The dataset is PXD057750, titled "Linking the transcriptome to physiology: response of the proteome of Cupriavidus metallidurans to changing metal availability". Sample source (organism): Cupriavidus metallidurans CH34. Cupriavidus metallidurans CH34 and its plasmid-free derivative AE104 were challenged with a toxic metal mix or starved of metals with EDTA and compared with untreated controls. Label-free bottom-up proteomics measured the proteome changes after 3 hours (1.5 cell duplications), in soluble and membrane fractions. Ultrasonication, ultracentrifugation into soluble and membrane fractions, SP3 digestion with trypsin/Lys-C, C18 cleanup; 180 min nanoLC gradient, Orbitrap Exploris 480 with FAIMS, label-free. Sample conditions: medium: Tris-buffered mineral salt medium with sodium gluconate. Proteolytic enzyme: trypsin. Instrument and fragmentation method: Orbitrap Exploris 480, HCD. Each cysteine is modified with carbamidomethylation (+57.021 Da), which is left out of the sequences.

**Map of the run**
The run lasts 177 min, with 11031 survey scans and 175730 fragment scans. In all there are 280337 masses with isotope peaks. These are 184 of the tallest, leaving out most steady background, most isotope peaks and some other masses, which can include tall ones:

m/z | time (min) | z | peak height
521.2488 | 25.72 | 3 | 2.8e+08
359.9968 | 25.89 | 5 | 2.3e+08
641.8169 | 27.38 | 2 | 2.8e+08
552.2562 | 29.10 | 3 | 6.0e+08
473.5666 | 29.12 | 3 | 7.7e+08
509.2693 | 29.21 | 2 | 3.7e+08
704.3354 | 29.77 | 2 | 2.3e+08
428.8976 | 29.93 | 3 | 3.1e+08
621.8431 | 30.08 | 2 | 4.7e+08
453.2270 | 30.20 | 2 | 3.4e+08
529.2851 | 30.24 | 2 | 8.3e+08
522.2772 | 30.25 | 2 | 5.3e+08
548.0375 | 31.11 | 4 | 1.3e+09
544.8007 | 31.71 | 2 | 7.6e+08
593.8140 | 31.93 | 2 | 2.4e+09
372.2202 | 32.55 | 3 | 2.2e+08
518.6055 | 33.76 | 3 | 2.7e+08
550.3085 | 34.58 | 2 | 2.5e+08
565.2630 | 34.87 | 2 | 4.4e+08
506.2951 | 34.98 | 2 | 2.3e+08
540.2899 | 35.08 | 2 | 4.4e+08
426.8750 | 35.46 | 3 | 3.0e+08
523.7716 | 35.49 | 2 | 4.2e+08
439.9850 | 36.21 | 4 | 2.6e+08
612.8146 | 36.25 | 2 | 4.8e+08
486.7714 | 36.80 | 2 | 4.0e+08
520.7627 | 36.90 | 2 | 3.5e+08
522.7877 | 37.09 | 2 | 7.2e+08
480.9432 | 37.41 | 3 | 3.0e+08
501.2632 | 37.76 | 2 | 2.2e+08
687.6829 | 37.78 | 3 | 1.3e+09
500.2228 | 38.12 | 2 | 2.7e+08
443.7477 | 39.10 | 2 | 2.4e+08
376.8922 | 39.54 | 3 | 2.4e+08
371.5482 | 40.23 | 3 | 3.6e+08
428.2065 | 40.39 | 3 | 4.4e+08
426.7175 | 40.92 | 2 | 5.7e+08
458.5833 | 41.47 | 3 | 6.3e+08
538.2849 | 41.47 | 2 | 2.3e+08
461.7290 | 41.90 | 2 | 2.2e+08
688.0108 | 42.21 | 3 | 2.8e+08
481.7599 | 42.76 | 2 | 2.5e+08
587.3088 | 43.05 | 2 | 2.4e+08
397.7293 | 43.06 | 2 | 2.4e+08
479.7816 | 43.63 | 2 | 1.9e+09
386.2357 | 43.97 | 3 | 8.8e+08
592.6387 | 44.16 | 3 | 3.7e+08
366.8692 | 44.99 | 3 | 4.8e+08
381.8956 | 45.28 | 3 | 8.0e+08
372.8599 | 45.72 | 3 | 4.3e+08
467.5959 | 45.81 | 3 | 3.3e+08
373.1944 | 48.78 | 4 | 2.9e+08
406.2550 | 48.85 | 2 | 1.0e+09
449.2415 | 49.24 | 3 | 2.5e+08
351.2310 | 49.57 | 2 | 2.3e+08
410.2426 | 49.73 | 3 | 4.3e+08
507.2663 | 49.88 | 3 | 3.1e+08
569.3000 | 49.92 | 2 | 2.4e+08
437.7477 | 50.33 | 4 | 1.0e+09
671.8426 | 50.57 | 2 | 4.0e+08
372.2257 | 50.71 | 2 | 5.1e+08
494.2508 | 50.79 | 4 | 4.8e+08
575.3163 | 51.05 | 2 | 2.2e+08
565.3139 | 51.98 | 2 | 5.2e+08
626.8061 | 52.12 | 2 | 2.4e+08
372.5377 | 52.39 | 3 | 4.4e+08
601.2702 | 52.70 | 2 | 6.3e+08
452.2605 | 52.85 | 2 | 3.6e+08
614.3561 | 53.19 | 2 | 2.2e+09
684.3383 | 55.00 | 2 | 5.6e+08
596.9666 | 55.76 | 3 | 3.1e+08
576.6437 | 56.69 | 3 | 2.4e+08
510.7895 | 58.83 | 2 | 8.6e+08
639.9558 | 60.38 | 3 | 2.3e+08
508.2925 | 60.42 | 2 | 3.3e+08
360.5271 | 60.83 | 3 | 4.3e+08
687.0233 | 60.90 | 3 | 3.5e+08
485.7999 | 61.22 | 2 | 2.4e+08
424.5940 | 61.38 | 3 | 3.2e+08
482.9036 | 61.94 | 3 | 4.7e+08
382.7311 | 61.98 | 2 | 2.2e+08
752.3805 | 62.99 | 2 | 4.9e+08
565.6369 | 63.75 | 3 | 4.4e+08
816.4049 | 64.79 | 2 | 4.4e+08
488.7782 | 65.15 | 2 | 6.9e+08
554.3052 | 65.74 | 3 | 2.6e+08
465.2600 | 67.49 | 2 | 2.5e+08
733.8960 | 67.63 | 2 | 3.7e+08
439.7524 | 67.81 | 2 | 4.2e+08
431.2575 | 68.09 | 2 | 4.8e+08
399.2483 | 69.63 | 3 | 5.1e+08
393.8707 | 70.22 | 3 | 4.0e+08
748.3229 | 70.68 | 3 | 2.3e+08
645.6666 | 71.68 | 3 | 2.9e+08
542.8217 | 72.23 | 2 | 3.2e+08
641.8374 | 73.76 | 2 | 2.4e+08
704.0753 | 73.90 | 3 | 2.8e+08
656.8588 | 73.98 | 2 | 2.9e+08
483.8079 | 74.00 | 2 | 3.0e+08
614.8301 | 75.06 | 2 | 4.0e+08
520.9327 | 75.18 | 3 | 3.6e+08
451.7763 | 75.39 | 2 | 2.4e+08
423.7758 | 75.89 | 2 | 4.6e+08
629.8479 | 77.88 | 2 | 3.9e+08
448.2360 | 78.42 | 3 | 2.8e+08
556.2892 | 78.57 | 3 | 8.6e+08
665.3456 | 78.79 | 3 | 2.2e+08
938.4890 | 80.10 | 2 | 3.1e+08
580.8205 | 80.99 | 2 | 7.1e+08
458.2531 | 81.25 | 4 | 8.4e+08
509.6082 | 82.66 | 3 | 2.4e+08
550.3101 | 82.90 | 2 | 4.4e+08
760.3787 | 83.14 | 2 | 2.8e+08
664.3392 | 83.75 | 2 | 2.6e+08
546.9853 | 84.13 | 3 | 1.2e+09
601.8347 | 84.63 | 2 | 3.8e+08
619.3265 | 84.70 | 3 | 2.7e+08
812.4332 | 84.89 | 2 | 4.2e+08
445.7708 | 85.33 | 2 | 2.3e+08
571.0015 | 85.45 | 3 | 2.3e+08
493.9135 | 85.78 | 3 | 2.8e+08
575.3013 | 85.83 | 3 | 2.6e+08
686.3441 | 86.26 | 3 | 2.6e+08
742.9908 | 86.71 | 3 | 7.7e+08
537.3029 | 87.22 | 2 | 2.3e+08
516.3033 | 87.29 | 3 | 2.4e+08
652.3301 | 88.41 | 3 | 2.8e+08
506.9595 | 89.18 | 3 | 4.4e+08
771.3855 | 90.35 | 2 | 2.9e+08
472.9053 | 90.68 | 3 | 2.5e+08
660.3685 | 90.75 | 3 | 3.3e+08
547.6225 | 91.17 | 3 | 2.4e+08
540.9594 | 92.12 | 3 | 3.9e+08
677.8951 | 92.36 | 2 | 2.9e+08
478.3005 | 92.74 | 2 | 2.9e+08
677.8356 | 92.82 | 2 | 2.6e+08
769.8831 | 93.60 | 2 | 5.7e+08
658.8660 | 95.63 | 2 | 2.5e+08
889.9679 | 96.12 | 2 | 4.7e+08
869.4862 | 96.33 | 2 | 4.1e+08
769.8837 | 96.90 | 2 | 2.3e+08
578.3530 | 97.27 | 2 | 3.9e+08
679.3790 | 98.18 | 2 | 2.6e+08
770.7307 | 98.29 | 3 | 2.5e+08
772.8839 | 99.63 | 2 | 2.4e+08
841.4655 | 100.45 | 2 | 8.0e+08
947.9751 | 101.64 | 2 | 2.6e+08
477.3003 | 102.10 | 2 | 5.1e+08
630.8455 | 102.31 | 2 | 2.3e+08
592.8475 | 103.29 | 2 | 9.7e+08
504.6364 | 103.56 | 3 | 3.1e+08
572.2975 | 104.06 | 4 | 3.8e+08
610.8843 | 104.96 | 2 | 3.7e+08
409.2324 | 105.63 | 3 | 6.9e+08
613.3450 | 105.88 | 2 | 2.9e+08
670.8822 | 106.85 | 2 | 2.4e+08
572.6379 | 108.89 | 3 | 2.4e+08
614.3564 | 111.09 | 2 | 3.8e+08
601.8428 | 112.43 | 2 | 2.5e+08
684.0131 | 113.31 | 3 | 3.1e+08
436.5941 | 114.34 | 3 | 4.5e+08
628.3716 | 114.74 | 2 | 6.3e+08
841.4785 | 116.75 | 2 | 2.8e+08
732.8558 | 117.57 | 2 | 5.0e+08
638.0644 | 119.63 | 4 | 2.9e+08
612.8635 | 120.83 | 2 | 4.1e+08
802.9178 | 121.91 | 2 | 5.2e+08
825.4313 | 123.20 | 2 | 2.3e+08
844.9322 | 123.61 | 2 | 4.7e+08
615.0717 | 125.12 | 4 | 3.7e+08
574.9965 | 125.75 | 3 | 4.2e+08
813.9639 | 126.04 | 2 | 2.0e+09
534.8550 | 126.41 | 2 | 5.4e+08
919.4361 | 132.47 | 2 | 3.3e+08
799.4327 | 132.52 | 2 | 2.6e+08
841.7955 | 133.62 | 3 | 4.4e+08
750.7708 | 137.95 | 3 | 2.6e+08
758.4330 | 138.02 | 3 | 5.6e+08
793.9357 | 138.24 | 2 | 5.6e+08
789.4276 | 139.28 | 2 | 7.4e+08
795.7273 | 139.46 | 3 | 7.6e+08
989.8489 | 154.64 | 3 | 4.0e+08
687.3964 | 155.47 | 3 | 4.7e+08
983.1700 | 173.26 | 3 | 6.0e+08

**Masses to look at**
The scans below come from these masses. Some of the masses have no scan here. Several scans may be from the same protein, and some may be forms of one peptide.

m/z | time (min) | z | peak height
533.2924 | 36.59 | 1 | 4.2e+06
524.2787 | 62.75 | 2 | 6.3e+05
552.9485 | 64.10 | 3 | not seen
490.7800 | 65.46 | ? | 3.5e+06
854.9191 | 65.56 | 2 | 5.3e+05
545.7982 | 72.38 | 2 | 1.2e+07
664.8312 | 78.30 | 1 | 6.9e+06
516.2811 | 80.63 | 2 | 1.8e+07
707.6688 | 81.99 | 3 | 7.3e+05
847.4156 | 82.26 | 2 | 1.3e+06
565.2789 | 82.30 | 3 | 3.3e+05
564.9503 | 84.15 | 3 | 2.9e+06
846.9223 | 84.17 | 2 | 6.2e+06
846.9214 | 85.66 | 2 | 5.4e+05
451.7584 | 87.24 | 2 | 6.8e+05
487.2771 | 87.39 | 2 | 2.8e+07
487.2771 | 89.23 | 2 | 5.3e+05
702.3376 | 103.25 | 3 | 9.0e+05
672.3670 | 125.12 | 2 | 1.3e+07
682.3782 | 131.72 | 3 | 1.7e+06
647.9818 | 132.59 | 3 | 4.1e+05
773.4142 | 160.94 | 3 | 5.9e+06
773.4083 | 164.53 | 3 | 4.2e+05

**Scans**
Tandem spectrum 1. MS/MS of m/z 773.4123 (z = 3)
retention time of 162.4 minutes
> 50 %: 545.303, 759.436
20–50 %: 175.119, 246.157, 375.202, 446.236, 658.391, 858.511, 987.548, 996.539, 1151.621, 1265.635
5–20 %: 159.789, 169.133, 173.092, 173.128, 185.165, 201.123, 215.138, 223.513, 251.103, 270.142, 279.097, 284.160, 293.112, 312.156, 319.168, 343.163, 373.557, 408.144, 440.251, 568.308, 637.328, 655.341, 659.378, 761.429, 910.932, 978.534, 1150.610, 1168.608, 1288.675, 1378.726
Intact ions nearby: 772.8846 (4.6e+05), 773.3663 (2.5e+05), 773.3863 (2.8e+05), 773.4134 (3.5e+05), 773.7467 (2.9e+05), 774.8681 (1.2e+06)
Marked peaks: 175.119 [y1]; 246.157 [y2]; 375.202 [y3]; 446.236 [y4]; 545.303 [y5]; 658.391 [y6]; 759.436 [y7]; 858.511 [y8]; 987.548 [y9]; 1150.610 [y10]; 1265.635 [y11]; 1378.726 [y12]; 173.092 [b2]; 270.142 [b3]; 1168.608 [b12]; 173.128 [int SL-CO]; 201.123 [int SL]; 215.138 [int TL]; 251.103 [int DY-CO]; 279.097 [int DY]; 284.160 [int PVS]; 293.112 [int YE]; 440.251 [int PVSGV]; 568.308 [int PVSGVQ]; 1151.621 [y10 isotope]
Sequence: TAPVSGVQSLLDYEVTLVAEAR (99%)

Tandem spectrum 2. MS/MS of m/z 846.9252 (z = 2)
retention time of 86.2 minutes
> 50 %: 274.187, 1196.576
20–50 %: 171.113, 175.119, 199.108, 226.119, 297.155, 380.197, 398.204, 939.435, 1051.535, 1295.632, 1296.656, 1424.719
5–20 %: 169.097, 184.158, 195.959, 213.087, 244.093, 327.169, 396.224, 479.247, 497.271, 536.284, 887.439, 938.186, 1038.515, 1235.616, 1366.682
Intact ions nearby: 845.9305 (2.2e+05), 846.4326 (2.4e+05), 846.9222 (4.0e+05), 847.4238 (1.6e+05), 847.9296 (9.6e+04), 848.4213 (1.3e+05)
Marked peaks: 175.119 [y1]; 274.187 [y2]; 939.435 [y8]; 1038.515 [y9]; 1196.576 [y11]; 1295.632 [y12]; 1366.682 [y13]; 199.108 [b2]; 327.169 [b4]; 398.204 [b5]; 497.271 [b6]; 380.197 [b5-H2O]; 536.284 [b7-H2O]; 171.113 [a2]; 169.097 [int PA]; 226.119 [int PAG]; 297.155 [int PAGA]; 396.224 [int PAGAV]
Sequence: TPAGAVGTVGTFNMDVR (99%)

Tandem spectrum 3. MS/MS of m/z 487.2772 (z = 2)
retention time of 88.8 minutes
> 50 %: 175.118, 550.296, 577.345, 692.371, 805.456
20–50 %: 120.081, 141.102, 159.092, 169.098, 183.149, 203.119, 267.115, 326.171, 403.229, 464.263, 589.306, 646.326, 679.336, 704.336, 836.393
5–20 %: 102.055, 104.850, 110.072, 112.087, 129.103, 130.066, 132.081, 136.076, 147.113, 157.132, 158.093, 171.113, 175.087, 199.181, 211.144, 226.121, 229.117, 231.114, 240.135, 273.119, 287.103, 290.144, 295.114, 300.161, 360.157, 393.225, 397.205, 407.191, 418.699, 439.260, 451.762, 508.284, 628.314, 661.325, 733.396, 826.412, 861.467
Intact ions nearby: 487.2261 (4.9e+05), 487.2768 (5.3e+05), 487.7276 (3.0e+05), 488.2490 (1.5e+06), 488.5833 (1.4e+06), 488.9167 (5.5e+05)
Marked peaks: 175.118 [y1]; 393.225 [y3]; 464.263 [y4]; 577.345 [y5]; 692.371 [y6]; 805.456 [y7]; 403.229 [y7 2+]; 451.762 [y8 2+]; 169.098 [b2]; 397.205 [b4]; 158.093 [y1-NH3]; 141.102 [a2]; 183.149 [int PL-CO]; 211.144 [int PL]; 229.117 [int LD]; 326.171 [int PLD]; 112.087 [Imm-R-NH3]; 120.081 [Imm-F]
Sequence: APLDLAAFR (99%)

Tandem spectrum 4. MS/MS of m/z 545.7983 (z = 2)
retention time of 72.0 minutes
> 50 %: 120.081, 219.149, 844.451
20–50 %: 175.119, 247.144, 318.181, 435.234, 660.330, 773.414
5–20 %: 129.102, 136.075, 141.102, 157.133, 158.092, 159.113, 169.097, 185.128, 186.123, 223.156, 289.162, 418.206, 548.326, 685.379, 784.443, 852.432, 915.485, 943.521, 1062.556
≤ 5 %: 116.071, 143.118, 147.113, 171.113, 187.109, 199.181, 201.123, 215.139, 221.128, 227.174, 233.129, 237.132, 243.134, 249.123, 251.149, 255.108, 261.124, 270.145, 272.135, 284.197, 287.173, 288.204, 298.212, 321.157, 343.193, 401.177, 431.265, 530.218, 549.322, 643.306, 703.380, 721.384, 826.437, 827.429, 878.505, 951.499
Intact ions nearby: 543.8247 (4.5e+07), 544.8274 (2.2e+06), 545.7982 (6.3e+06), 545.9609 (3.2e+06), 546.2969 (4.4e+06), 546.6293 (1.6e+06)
Marked peaks: 175.119 [y1]; 289.162 [y2]; 418.206 [y3]; 660.330 [y5]; 773.414 [y6]; 844.451 [y7]; 943.521 [y8]; 247.144 [b2]; 318.181 [b3]; 431.265 [b4]; 158.092 [y1-NH3]; 272.135 [y2-NH3]; 401.177 [y3-NH3]; 530.218 [y4-NH3]; 643.306 [y5-NH3]; 826.437 [y7-H2O]; 827.429 [y7-NH3]; 219.149 [a2]; 143.118 [int VA-CO]; 157.133 [int AL-CO]; 171.113 [int VA]; 185.128 [int AL]; 199.181 [int LL-CO]; 215.139 [int LE-CO]; 227.174 [int LL]; 243.134 [int LE]; 284.197 [int VAL]; 298.212 [int ALL]; 120.081 [Imm-F]
Sequence: FVALLEENR (99%)

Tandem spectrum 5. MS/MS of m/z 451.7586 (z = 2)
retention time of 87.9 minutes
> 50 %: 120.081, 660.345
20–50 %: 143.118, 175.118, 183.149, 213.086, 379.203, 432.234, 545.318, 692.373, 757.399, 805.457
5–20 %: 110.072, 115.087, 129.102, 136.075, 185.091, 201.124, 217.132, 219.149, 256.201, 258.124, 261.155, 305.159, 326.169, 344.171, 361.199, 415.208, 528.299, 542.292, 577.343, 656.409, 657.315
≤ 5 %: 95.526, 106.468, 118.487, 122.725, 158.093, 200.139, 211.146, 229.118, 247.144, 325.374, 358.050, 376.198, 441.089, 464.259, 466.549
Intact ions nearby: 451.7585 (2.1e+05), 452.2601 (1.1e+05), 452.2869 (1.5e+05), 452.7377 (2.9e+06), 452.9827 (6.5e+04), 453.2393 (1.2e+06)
Against scan 3, this peptide measures about 71.04 Da lighter. The peaks in common include scan 3's y1, y4, y5, y6 and y7. Moved by the same mass: that scan's b4 to 326.169 (b3 here).
Marked peaks: 175.118 [y1]; 464.259 [y4]; 577.343 [y5]; 692.373 [y6]; 805.457 [y7]; 211.146 [b2]; 326.169 [b3]; 158.093 [y1-NH3]; 305.159 [y2-NH3]; 376.198 [y3-NH3]; 183.149 [a2]; 120.081 [Imm-F]
Sequence: PLDLAAFR (99%)

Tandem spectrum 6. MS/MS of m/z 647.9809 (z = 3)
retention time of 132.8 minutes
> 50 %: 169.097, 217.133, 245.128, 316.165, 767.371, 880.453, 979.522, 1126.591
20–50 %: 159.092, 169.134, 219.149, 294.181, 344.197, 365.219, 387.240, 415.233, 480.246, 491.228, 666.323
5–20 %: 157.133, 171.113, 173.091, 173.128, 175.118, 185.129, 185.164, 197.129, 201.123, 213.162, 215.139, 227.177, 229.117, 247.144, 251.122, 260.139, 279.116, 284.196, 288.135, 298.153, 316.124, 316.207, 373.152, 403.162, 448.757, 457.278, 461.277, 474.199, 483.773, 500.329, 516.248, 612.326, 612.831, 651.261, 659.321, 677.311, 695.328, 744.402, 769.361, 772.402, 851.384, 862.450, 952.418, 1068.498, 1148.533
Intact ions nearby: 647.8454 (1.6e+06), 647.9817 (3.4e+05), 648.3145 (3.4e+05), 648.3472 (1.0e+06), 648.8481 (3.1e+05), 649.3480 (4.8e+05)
Marked peaks: 491.228 [y4]; 651.261 [y5]; 851.384 [y7]; 952.418 [y8]; 1148.533 [y10]; 279.116 [b2]; 695.328 [b6]; 474.199 [y4-NH3]; 677.311 [b6-H2O]; 251.122 [a2]
Sequence: MFMTALVPVTSLCPCSK (80%); alternatively another sequence or form (20%)
Another precursor seems to contribute: APFVLTWDAFK, charge 2, m/z 647.85; its peaks: 169.097 [b2]; 294.181 [y2]; 316.165 [b3]; 365.219 [y3]; 415.233 [b4]; 480.246 [y4]; 666.323 [y5]; 767.371 [y6]; 880.453 [y7]; 979.522 [y8]; 1126.591 [y9]

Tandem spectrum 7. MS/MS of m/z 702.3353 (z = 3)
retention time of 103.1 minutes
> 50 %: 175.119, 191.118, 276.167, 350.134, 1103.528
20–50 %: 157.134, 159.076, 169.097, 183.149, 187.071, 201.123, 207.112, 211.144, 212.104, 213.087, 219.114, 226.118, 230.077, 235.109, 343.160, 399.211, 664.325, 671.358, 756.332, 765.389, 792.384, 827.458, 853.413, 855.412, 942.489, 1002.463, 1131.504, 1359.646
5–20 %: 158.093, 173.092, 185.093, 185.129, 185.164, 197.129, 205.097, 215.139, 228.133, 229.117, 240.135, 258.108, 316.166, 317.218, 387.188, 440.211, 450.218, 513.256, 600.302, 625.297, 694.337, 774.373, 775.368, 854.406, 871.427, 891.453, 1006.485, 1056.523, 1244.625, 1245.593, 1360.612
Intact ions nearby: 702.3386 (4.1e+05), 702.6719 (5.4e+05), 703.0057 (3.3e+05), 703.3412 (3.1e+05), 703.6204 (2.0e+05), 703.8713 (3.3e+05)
Marked peaks: 175.119 [y1]; 276.167 [y2]; 664.325 [y6]; 792.384 [y7]; 891.453 [y8]; 1006.485 [y9]; 1103.528 [y10]; 230.077 [b2]; 343.160 [b3]; 625.297 [b6]; 871.427 [b8]; 1002.463 [b9]; 158.093 [y1-NH3]; 774.373 [y7-H2O]; 775.368 [y7-NH3]; 853.413 [b8-H2O]; 854.406 [b8-NH3]; 316.166 [int PAF]; 440.211 [int DINP]
Sequence: NDINPAFVMPDVQSSVDTR (99%)

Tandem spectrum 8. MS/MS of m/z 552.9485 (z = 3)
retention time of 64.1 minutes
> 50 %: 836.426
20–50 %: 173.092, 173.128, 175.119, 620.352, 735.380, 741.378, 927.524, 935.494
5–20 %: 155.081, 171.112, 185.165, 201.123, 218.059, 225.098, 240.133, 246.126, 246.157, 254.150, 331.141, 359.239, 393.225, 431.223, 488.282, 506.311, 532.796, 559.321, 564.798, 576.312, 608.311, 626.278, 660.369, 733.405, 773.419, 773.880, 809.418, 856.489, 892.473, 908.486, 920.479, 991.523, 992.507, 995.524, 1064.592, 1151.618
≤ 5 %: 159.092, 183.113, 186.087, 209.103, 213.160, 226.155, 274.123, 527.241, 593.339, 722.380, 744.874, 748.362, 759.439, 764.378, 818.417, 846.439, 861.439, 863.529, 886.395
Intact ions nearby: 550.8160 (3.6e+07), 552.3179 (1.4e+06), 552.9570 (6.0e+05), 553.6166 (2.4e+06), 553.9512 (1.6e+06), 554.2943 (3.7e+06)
Marked peaks: -
Sequence: none found

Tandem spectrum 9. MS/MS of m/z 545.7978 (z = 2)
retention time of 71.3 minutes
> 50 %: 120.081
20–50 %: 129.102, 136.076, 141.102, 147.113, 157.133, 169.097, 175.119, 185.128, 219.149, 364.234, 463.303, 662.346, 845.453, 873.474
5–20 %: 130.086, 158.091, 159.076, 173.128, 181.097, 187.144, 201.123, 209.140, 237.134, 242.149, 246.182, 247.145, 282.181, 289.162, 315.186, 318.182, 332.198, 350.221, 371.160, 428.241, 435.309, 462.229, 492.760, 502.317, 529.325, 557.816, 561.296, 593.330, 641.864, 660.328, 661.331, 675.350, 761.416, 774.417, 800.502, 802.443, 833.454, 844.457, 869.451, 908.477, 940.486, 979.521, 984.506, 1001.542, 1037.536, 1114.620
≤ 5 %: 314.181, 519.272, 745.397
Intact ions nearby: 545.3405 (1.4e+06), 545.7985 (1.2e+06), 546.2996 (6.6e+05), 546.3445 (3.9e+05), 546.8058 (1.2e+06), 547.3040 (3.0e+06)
Same precursor as scan 4. The peaks in common include that scan's b2, b3, y1, y2, y5 and y7.
Marked peaks: 175.119 [y1]; 289.162 [y2]; 660.328 [y5]; 844.457 [y7]; 247.145 [b2]; 318.182 [b3]; 802.443 [b7]; 158.091 [y1-NH3]; 219.149 [a2]; 120.081 [Imm-F]
Sequence: FVALLEENR (99%)

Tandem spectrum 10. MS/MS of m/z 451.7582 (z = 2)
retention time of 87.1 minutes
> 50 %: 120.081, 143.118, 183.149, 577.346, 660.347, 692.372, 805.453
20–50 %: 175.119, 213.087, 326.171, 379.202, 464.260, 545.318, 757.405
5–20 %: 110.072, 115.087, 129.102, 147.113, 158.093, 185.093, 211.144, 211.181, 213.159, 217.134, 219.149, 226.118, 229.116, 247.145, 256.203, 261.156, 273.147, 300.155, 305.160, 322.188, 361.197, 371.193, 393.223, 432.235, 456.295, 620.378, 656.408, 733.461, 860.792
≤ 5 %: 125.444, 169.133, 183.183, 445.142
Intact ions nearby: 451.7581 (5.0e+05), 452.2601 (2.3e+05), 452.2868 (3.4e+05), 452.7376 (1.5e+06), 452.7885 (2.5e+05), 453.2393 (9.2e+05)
Same precursor as scan 5. Shared peaks include scan 5's b2, b3, y1, y4, y5, y6 and y7.
Marked peaks: 175.119 [y1]; 322.188 [y2]; 393.223 [y3]; 464.260 [y4]; 577.346 [y5]; 692.372 [y6]; 805.453 [y7]; 211.144 [b2]; 326.171 [b3]; 158.093 [y1-NH3]; 305.160 [y2-NH3]; 183.149 [a2]; 229.116 [int LD]; 300.155 [int DLA]; 371.193 [int DLAA]; 120.081 [Imm-F]
Sequence: PLDLAAFR (99%)

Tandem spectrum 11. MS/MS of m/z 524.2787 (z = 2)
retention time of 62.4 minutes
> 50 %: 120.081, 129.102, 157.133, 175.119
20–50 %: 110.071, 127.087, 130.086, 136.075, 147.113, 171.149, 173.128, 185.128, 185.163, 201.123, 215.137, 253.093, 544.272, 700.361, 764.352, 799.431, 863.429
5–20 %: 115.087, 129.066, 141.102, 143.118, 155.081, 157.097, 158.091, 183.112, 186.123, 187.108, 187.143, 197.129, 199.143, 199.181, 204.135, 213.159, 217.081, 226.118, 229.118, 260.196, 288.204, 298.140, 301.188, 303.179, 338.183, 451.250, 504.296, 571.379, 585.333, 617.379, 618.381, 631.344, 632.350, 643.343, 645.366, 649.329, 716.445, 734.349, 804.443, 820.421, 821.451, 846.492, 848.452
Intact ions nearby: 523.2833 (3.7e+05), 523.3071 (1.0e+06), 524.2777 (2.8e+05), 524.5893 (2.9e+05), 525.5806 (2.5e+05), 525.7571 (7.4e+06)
Marked peaks: 175.119 [y1]; 649.329 [y5]; 764.352 [y6]; 863.429 [y7]; 185.128 [b2]; 158.091 [y1-NH3]; 585.333 [y5-CH4SO]; 700.361 [y6-CH4SO]; 799.431 [y7-CH4SO]; 157.133 [a2]
Sequence: ALVDDM[+15.9949]LVR (98%)

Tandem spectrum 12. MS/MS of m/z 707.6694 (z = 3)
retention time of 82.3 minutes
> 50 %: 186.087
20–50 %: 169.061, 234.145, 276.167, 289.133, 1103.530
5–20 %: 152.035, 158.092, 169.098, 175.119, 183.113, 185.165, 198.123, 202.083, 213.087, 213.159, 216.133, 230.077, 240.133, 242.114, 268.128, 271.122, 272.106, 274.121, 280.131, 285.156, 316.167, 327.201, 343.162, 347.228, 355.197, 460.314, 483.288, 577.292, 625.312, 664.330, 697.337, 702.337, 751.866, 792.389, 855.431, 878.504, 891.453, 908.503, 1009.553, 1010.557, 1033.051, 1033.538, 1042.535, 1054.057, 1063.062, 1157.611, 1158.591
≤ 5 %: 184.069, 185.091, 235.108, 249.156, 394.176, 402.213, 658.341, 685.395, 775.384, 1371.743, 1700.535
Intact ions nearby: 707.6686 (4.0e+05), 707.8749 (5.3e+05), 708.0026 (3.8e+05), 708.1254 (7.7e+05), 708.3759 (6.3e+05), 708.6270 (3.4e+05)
Relative to scan 7, this peptide measures about 16.00 Da heavier. Recurring here: that scan's b2, b3, y1, y2, y6, y7, y8 and y10.
Marked peaks: 175.119 [y1]; 276.167 [y2]; 577.292 [y5]; 664.330 [y6]; 792.389 [y7]; 891.453 [y8]; 1103.530 [y10]; 230.077 [b2]; 343.162 [b3]; 158.092 [y1-NH3]; 775.384 [y14-H2O 2+]; 202.083 [a2]; 316.167 [int PAF]
Sequence: NDINPAFVM[+15.9949]PDVQSSVDTR (99%)

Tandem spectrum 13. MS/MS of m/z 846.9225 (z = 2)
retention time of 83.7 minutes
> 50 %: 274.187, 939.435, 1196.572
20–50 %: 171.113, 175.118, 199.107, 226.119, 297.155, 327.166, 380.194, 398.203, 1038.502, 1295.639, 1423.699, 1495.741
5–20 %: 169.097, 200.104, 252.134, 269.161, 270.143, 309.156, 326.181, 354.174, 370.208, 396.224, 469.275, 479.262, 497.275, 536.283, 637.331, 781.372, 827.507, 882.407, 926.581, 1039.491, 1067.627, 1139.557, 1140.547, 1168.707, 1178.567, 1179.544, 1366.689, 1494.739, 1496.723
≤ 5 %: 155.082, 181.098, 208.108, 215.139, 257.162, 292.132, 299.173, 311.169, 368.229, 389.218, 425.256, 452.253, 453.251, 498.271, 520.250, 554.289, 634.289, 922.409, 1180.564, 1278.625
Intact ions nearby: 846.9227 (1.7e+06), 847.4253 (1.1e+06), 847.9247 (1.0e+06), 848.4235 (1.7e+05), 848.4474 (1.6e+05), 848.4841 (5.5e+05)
The same precursor as scan 2, but 3 min earlier. Recurring here: scan 2's b6, y1, y2, y8, y9, y11, y12 and y13.
Marked peaks: 175.118 [y1]; 274.187 [y2]; 389.218 [y3]; 520.250 [y4]; 634.289 [y5]; 781.372 [y6]; 882.407 [y7]; 939.435 [y8]; 1038.502 [y9]; 1139.557 [y10]; 1196.572 [y11]; 1295.639 [y12]; 1366.689 [y13]; 1423.699 [y14]; 1494.739 [y15]; 199.107 [b2]; 270.143 [b3]; 327.166 [b4]; 398.203 [b5]; 497.275 [b6]; 554.289 [b7]; 257.162 [y2-NH3]; 922.409 [y8-NH3]; 1178.567 [y11-H2O]; 1179.544 [y11-NH3]; 1278.625 [y12-NH3]; 181.098 [b2-H2O]; 252.134 [b3-H2O]; 309.156 [b4-H2O]; 380.194 [b5-H2O]; 479.262 [b6-H2O]; 536.283 [b7-H2O]; 637.331 [b8-H2O]; 171.113 [a2]; 299.173 [a4]; 370.208 [a5]; 469.275 [a6]; 169.097 [int PA]; 200.104 [int AGA]; 226.119 [int PAG]; 297.155 [int PAGA]; 396.224 [int PAGAV]; 1495.741 [y15 isotope]
Sequence: TPAGAVGTVGTFNMDVR (99%)

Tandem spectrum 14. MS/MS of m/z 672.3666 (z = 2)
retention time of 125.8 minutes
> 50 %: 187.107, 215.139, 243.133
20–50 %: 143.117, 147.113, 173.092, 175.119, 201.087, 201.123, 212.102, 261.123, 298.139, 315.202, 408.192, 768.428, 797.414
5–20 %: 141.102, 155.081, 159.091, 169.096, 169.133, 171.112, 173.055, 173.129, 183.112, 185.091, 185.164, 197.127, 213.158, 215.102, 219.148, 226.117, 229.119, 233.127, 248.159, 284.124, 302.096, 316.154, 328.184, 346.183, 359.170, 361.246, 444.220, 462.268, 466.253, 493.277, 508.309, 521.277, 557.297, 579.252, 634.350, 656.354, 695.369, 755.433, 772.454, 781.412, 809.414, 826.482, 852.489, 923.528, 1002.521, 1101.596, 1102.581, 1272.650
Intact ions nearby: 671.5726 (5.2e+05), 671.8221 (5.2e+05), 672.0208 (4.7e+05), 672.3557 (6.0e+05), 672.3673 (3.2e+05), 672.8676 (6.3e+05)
Marked peaks: 147.113 [y1]; 248.159 [y2]; 361.246 [y3]; 508.309 [y4]; 768.428 [y6]; 1002.521 [y8]; 1101.596 [y9]; 243.133 [b2]; 215.139 [a2]; 408.192 [int FPY]; 521.277 [int PYFI]
Sequence: IEVSFPYFITK (99%)

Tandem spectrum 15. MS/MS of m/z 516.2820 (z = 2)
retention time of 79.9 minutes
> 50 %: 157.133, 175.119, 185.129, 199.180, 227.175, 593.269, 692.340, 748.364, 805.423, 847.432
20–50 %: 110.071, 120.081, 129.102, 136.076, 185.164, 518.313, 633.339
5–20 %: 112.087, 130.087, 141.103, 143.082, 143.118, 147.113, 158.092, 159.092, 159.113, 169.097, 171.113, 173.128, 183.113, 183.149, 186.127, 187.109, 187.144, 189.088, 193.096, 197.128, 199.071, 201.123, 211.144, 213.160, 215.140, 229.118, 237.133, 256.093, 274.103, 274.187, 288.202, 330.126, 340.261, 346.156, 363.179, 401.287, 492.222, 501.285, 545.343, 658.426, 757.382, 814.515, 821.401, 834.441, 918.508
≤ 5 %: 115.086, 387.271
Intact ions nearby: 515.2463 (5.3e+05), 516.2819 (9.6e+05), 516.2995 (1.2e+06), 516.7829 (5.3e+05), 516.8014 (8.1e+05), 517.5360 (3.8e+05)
Compared with scan 11, this peptide measures about 15.99 Da lighter. Recurring here: scan 11's b2 and y1. Moved by the same mass: scan 11's y5 to 633.339, y6 to 748.364, y7 to 847.432.
Marked peaks: 175.119 [y1]; 274.187 [y2]; 387.271 [y3]; 518.313 [y4]; 633.339 [y5]; 748.364 [y6]; 847.432 [y7]; 185.129 [b2]; 158.092 [y1-NH3]; 501.285 [y4-NH3]; 157.133 [a2]; 330.126 [int VDD]; 112.087 [Imm-R-NH3]
Sequence: ALVDDMLVR (99%)
Another precursor seems to contribute: LLIVTEMGR, charge 2, m/z 516.30; its peaks: 227.175 [b2]; 340.261 [b3]; 363.179 [y3]; 492.222 [y4]; 593.269 [y5]; 692.340 [y6]; 805.423 [y7]; 918.508 [y8]

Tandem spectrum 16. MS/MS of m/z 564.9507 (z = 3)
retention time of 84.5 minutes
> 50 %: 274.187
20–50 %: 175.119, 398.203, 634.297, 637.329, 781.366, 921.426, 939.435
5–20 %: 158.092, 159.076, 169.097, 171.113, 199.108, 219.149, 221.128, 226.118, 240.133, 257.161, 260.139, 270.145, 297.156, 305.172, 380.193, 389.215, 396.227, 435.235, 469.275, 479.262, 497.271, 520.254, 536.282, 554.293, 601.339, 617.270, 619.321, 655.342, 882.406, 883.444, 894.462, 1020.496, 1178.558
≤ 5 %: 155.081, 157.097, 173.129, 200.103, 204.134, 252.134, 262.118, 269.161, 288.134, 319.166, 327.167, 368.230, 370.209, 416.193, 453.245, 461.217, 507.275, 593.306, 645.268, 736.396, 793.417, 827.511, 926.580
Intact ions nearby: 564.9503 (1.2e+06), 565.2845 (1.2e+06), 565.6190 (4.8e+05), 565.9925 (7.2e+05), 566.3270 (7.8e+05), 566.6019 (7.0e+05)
Same neutral mass as scan 13, in a different charge state. Shared peaks include scan 13's y1, y2, y3, y4, y5, y6, y7 and y8.
Marked peaks: 175.119 [y1]; 274.187 [y2]; 389.215 [y3]; 520.254 [y4]; 634.297 [y5]; 781.366 [y6]; 882.406 [y7]; 939.435 [y8]; 199.108 [b2]; 270.145 [b3]; 327.167 [b4]; 398.203 [b5]; 497.271 [b6]; 554.293 [b7]; 655.342 [b8]; 158.092 [y1-NH3]; 257.161 [y2-NH3]; 617.270 [y5-NH3]; 921.426 [y8-H2O]; 461.217 [y8-H2O 2+]; 1020.496 [y9-H2O]; 1178.558 [y11-H2O]; 252.134 [b3-H2O]; 380.193 [b5-H2O]; 479.262 [b6-H2O]; 536.282 [b7-H2O]; 637.329 [b8-H2O]; 736.396 [b9-H2O]; 793.417 [b10-H2O]; 894.462 [b11-H2O]; 171.113 [a2]; 370.209 [a5]; 469.275 [a6]; 157.097 [int VG]; 159.076 [int GT]; 169.097 [int PA]; 200.103 [int AGA]; 226.118 [int PAG]; 262.118 [int FN]; 297.156 [int PAGA]; 396.227 [int PAGAV]; 453.245 [int PAGAVG]
Sequence: TPAGAVGTVGTFNMDVR (99%)

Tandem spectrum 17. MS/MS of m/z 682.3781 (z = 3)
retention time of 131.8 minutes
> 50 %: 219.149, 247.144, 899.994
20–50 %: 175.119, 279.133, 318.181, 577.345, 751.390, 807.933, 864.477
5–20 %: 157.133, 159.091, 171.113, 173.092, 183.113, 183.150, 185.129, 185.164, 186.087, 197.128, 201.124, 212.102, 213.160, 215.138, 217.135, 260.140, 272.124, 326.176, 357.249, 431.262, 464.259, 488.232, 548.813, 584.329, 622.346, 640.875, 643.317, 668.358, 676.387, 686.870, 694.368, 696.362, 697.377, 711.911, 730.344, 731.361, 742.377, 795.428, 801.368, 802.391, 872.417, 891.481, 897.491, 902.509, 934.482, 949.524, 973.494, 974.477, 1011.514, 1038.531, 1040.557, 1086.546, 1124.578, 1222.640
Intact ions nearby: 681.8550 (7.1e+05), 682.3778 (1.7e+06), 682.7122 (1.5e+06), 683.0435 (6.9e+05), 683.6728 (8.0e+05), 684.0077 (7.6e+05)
Against scan 4, this peptide measures about 954.53 Da heavier. The peaks in common include that scan's b2, b3, b4 and y1.
Marked peaks: 175.119 [y1]; 464.259 [y4]; 577.345 [y5]; 902.509 [y8]; 622.346 [y11 2+]; 686.870 [y12 2+]; 751.390 [y13 2+]; 807.933 [y14 2+]; 864.477 [y15 2+]; 899.994 [y16 2+]; 949.524 [y17 2+]; 247.144 [b2]; 318.181 [b3]; 431.262 [b4]; 891.481 [y16-NH3 2+]; 219.149 [a2]; 157.133 [int AL-CO]; 171.113 [int VA]; 185.129 [int AL]
Sequence: FVALLEENRAPLDLAAFR (99%)

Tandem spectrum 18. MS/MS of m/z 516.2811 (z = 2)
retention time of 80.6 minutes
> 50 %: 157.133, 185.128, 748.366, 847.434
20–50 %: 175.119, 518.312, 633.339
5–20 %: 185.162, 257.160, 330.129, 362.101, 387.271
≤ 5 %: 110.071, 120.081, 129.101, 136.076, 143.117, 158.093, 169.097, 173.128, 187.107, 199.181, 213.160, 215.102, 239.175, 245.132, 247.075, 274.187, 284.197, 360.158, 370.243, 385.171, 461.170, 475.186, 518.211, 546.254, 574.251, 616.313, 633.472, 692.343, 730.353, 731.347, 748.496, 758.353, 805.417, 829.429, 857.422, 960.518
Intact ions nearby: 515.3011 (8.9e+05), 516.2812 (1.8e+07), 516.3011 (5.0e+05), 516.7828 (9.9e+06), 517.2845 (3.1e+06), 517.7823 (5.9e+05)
Same precursor as scan 15. Recurring here: scan 15's b2, y1, y2, y3, y4, y5, y6 and y7.
Marked peaks: 175.119 [y1]; 274.187 [y2]; 387.271 [y3]; 518.312 [y4]; 633.339 [y5]; 748.366 [y6]; 847.434 [y7]; 960.518 [y8]; 185.128 [b2]; 284.197 [b3]; 158.093 [y1-NH3]; 257.160 [y2-NH3]; 370.243 [y3-NH3]; 616.313 [y5-NH3]; 730.353 [y6-H2O]; 829.429 [y7-H2O]; 157.133 [a2]; 187.107 [int VD-CO]; 213.160 [int LV]; 215.102 [int VD]; 245.132 [int ML]; 247.075 [int DM]; 330.129 [int VDD]; 360.158 [int DML]; 362.101 [int DDM]; 461.170 [int VDDM]; 475.186 [int DDML]
Sequence: ALVDDMLVR (99%)

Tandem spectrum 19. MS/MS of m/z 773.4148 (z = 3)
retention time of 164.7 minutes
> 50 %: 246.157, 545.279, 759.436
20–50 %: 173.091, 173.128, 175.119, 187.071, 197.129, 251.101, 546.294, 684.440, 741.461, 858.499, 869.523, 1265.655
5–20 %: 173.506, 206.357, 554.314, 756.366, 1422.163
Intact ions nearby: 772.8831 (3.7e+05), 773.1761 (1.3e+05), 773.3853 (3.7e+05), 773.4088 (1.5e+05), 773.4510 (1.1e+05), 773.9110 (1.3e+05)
The same precursor as scan 1, but 2 min later. Recurring here: scan 1's b2, y1, y2, y7, y8 and y11.
Marked peaks: 175.119 [y1]; 246.157 [y2]; 759.436 [y7]; 858.499 [y8]; 1265.655 [y11]; 173.091 [b2]
Sequence: TAPVSGVQSLLDYEVTLVAEAR (90%)

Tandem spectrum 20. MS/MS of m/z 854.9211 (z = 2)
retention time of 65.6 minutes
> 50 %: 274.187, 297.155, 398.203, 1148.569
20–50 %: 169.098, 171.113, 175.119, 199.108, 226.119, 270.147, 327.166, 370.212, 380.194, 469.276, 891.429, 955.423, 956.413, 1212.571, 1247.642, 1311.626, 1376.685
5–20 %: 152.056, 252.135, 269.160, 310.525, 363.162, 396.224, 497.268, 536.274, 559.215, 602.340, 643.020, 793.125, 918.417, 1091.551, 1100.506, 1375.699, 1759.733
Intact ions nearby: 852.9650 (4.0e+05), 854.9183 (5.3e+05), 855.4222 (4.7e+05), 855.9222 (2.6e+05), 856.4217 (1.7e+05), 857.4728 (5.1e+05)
Against scan 2, the neutral mass is about 15.99 Da heavier. Shared peaks include that scan's b2, b4, b5, b6, y1 and y2. Shifted by that mass: scan 2's y8 to 955.423, y11 to 1212.571, y12 to 1311.626.
Marked peaks: 175.119 [y1]; 274.187 [y2]; 955.423 [y8]; 1212.571 [y11]; 1311.626 [y12]; 199.108 [b2]; 270.147 [b3]; 327.166 [b4]; 398.203 [b5]; 497.268 [b6]; 891.429 [y8-CH4SO]; 1091.551 [y10-CH4SO]; 1148.569 [y11-CH4SO]; 1247.642 [y12-CH4SO]; 1375.699 [y14-CH4SO]; 252.135 [b3-H2O]; 380.194 [b5-H2O]; 171.113 [a2]; 469.276 [a6]; 169.098 [int PA]; 226.119 [int PAG]; 297.155 [int PAGA]; 396.224 [int PAGAV]
Sequence: TPAGAVGTVGTFNM[+15.9949]DVR (99%)

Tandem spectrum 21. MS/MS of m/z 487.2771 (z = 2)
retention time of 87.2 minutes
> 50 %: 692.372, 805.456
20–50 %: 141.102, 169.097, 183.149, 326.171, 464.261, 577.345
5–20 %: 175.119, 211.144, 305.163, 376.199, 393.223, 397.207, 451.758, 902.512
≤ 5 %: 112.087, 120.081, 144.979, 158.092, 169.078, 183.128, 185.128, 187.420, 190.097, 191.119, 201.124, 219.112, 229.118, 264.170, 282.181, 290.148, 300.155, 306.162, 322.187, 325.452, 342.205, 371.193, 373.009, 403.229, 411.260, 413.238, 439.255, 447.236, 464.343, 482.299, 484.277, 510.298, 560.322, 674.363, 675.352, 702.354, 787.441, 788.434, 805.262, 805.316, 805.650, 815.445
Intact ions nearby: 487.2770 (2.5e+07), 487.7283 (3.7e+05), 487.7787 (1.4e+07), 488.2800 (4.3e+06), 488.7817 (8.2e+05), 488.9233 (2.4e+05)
The same precursor as scan 3, but 2 min earlier. Shared peaks include that scan's y1, y3, y4, y5, y6, y7, y7 2+ and y8 2+.
Marked peaks: 175.119 [y1]; 322.187 [y2]; 393.223 [y3]; 464.261 [y4]; 577.345 [y5]; 692.372 [y6]; 805.456 [y7]; 403.229 [y7 2+]; 902.512 [y8]; 451.758 [y8 2+]; 169.097 [b2]; 282.181 [b3]; 397.207 [b4]; 158.092 [y1-NH3]; 305.163 [y2-NH3]; 376.199 [y3-NH3]; 447.236 [y4-NH3]; 560.322 [y5-NH3]; 674.363 [y6-H2O]; 675.352 [y6-NH3]; 787.441 [y7-H2O]; 788.434 [y7-NH3]; 264.170 [b3-H2O]; 141.102 [a2]; 183.149 [int PL-CO]; 185.128 [int LA]; 191.119 [int AF-CO]; 201.124 [int LD-CO]; 211.144 [int PL]; 219.112 [int AF]; 229.118 [int LD]; 290.148 [int AAF]; 300.155 [int DLA]; 326.171 [int PLD]; 342.205 [int LDL]; 371.193 [int DLAA]; 413.238 [int LDLA]; 439.255 [int PLDL]; 112.087 [Imm-R-NH3]; 120.081 [Imm-F]
Sequence: APLDLAAFR (99%)

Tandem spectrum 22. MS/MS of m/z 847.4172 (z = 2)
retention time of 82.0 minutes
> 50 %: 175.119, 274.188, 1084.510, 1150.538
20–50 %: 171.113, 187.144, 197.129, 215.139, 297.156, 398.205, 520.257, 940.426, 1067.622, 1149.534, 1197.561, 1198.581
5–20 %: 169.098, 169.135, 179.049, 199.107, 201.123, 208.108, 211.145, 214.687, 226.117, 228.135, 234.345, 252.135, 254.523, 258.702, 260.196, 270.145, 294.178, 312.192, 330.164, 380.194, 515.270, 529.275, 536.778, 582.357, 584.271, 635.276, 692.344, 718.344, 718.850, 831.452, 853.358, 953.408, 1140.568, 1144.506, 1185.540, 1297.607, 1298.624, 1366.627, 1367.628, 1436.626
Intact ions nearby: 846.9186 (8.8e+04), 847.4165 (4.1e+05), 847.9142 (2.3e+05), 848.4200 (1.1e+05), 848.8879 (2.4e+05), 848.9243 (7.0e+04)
Relative to scan 2, the neutral mass is about 0.98 Da heavier. The peaks in common include scan 2's b2, b5, y1 and y2. Moved by the same mass: that scan's y8 to 940.426, y11 to 1197.561.
Marked peaks: 175.119 [y1]; 274.188 [y2]; 520.257 [y4]; 635.276 [y5]; 940.426 [y8]; 1197.561 [y11]; 199.107 [b2]; 270.145 [b3]; 398.205 [b5]; 252.135 [b3-H2O]; 380.194 [b5-H2O]; 171.113 [a2]; 226.117 [int PAG]; 228.135 [int GAV]; 297.156 [int PAGA]
Sequence: TPAGAVGTVGTFN[+0.9840]MDVR (99%)

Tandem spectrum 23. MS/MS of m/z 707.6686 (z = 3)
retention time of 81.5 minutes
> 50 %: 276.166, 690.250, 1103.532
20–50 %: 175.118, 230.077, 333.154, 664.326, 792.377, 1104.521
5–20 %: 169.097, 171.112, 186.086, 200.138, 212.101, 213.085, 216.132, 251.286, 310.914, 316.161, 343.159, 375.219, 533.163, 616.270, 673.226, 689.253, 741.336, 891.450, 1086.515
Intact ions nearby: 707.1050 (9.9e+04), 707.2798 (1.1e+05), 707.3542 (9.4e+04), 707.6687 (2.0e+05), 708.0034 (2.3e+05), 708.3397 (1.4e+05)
The same precursor as scan 12. Shared peaks include that scan's b2, b3, y1, y2, y6, y7, y8 and y10.
Marked peaks: 175.118 [y1]; 276.166 [y2]; 664.326 [y6]; 792.377 [y7]; 891.450 [y8]; 1103.532 [y10]; 230.077 [b2]; 343.159 [b3]; 1086.515 [y10-NH3]; 169.097 [int PA]; 212.101 [int NP]; 213.085 [int PD]
Sequence: NDINPAFVM[+15.9949]PDVQSSVDTR (90%)

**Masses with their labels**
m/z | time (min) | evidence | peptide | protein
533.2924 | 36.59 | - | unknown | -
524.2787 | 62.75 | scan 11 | ALVDDM[+15.9949]LVR | folE2-2
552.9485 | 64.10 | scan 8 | unknown | -
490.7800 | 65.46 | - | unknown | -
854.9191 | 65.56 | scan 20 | TPAGAVGTVGTFNM[+15.9949]DVR | folE2-2
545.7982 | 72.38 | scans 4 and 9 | FVALLEENR | folE2-2
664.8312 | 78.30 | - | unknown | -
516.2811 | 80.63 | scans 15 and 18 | ALVDDMLVR | folE2-2
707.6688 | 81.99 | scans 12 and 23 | NDINPAFVM[+15.9949]PDVQSSVDTR | folE2-2
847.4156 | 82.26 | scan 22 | TPAGAVGTVGTFN[+0.9840]MDVR | folE2-2
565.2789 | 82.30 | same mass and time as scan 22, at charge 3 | TPAGAVGTVGTFN[+0.9840]MDVR | folE2-2
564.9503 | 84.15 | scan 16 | TPAGAVGTVGTFNMDVR | folE2-2
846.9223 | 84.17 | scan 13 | TPAGAVGTVGTFNMDVR | folE2-2
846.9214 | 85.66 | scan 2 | TPAGAVGTVGTFNMDVR | folE2-2
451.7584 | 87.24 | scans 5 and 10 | PLDLAAFR | folE2-2
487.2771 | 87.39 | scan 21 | APLDLAAFR | folE2-2
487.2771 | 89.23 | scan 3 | APLDLAAFR | folE2-2
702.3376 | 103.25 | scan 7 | NDINPAFVMPDVQSSVDTR | folE2-2
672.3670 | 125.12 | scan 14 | IEVSFPYFITK | folE2-2
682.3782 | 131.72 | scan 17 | FVALLEENRAPLDLAAFR | folE2-2
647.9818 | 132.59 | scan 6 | MFMTALVPVTSLCPCSK (uncertain) | folE2-2, if the peptide is right
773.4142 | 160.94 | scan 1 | TAPVSGVQSLLDYEVTLVAEAR | folE2-2
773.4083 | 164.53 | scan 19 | TAPVSGVQSLLDYEVTLVAEAR | folE2-2

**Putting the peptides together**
- Scans 1, 2, 3, 4, 5, 7, 9, 10, 11, 12, 13, 14, 15, 16, 17, 18, 19, 20, 21, 22 and 23: 9 peptides of GTP cyclohydrolase FolE2 2 (folE2-2, Q1LK35). These scans cover residues 2-20, 40-56, 69-95 and 103-135 of its 267 residues. Scan 6 may belong here too.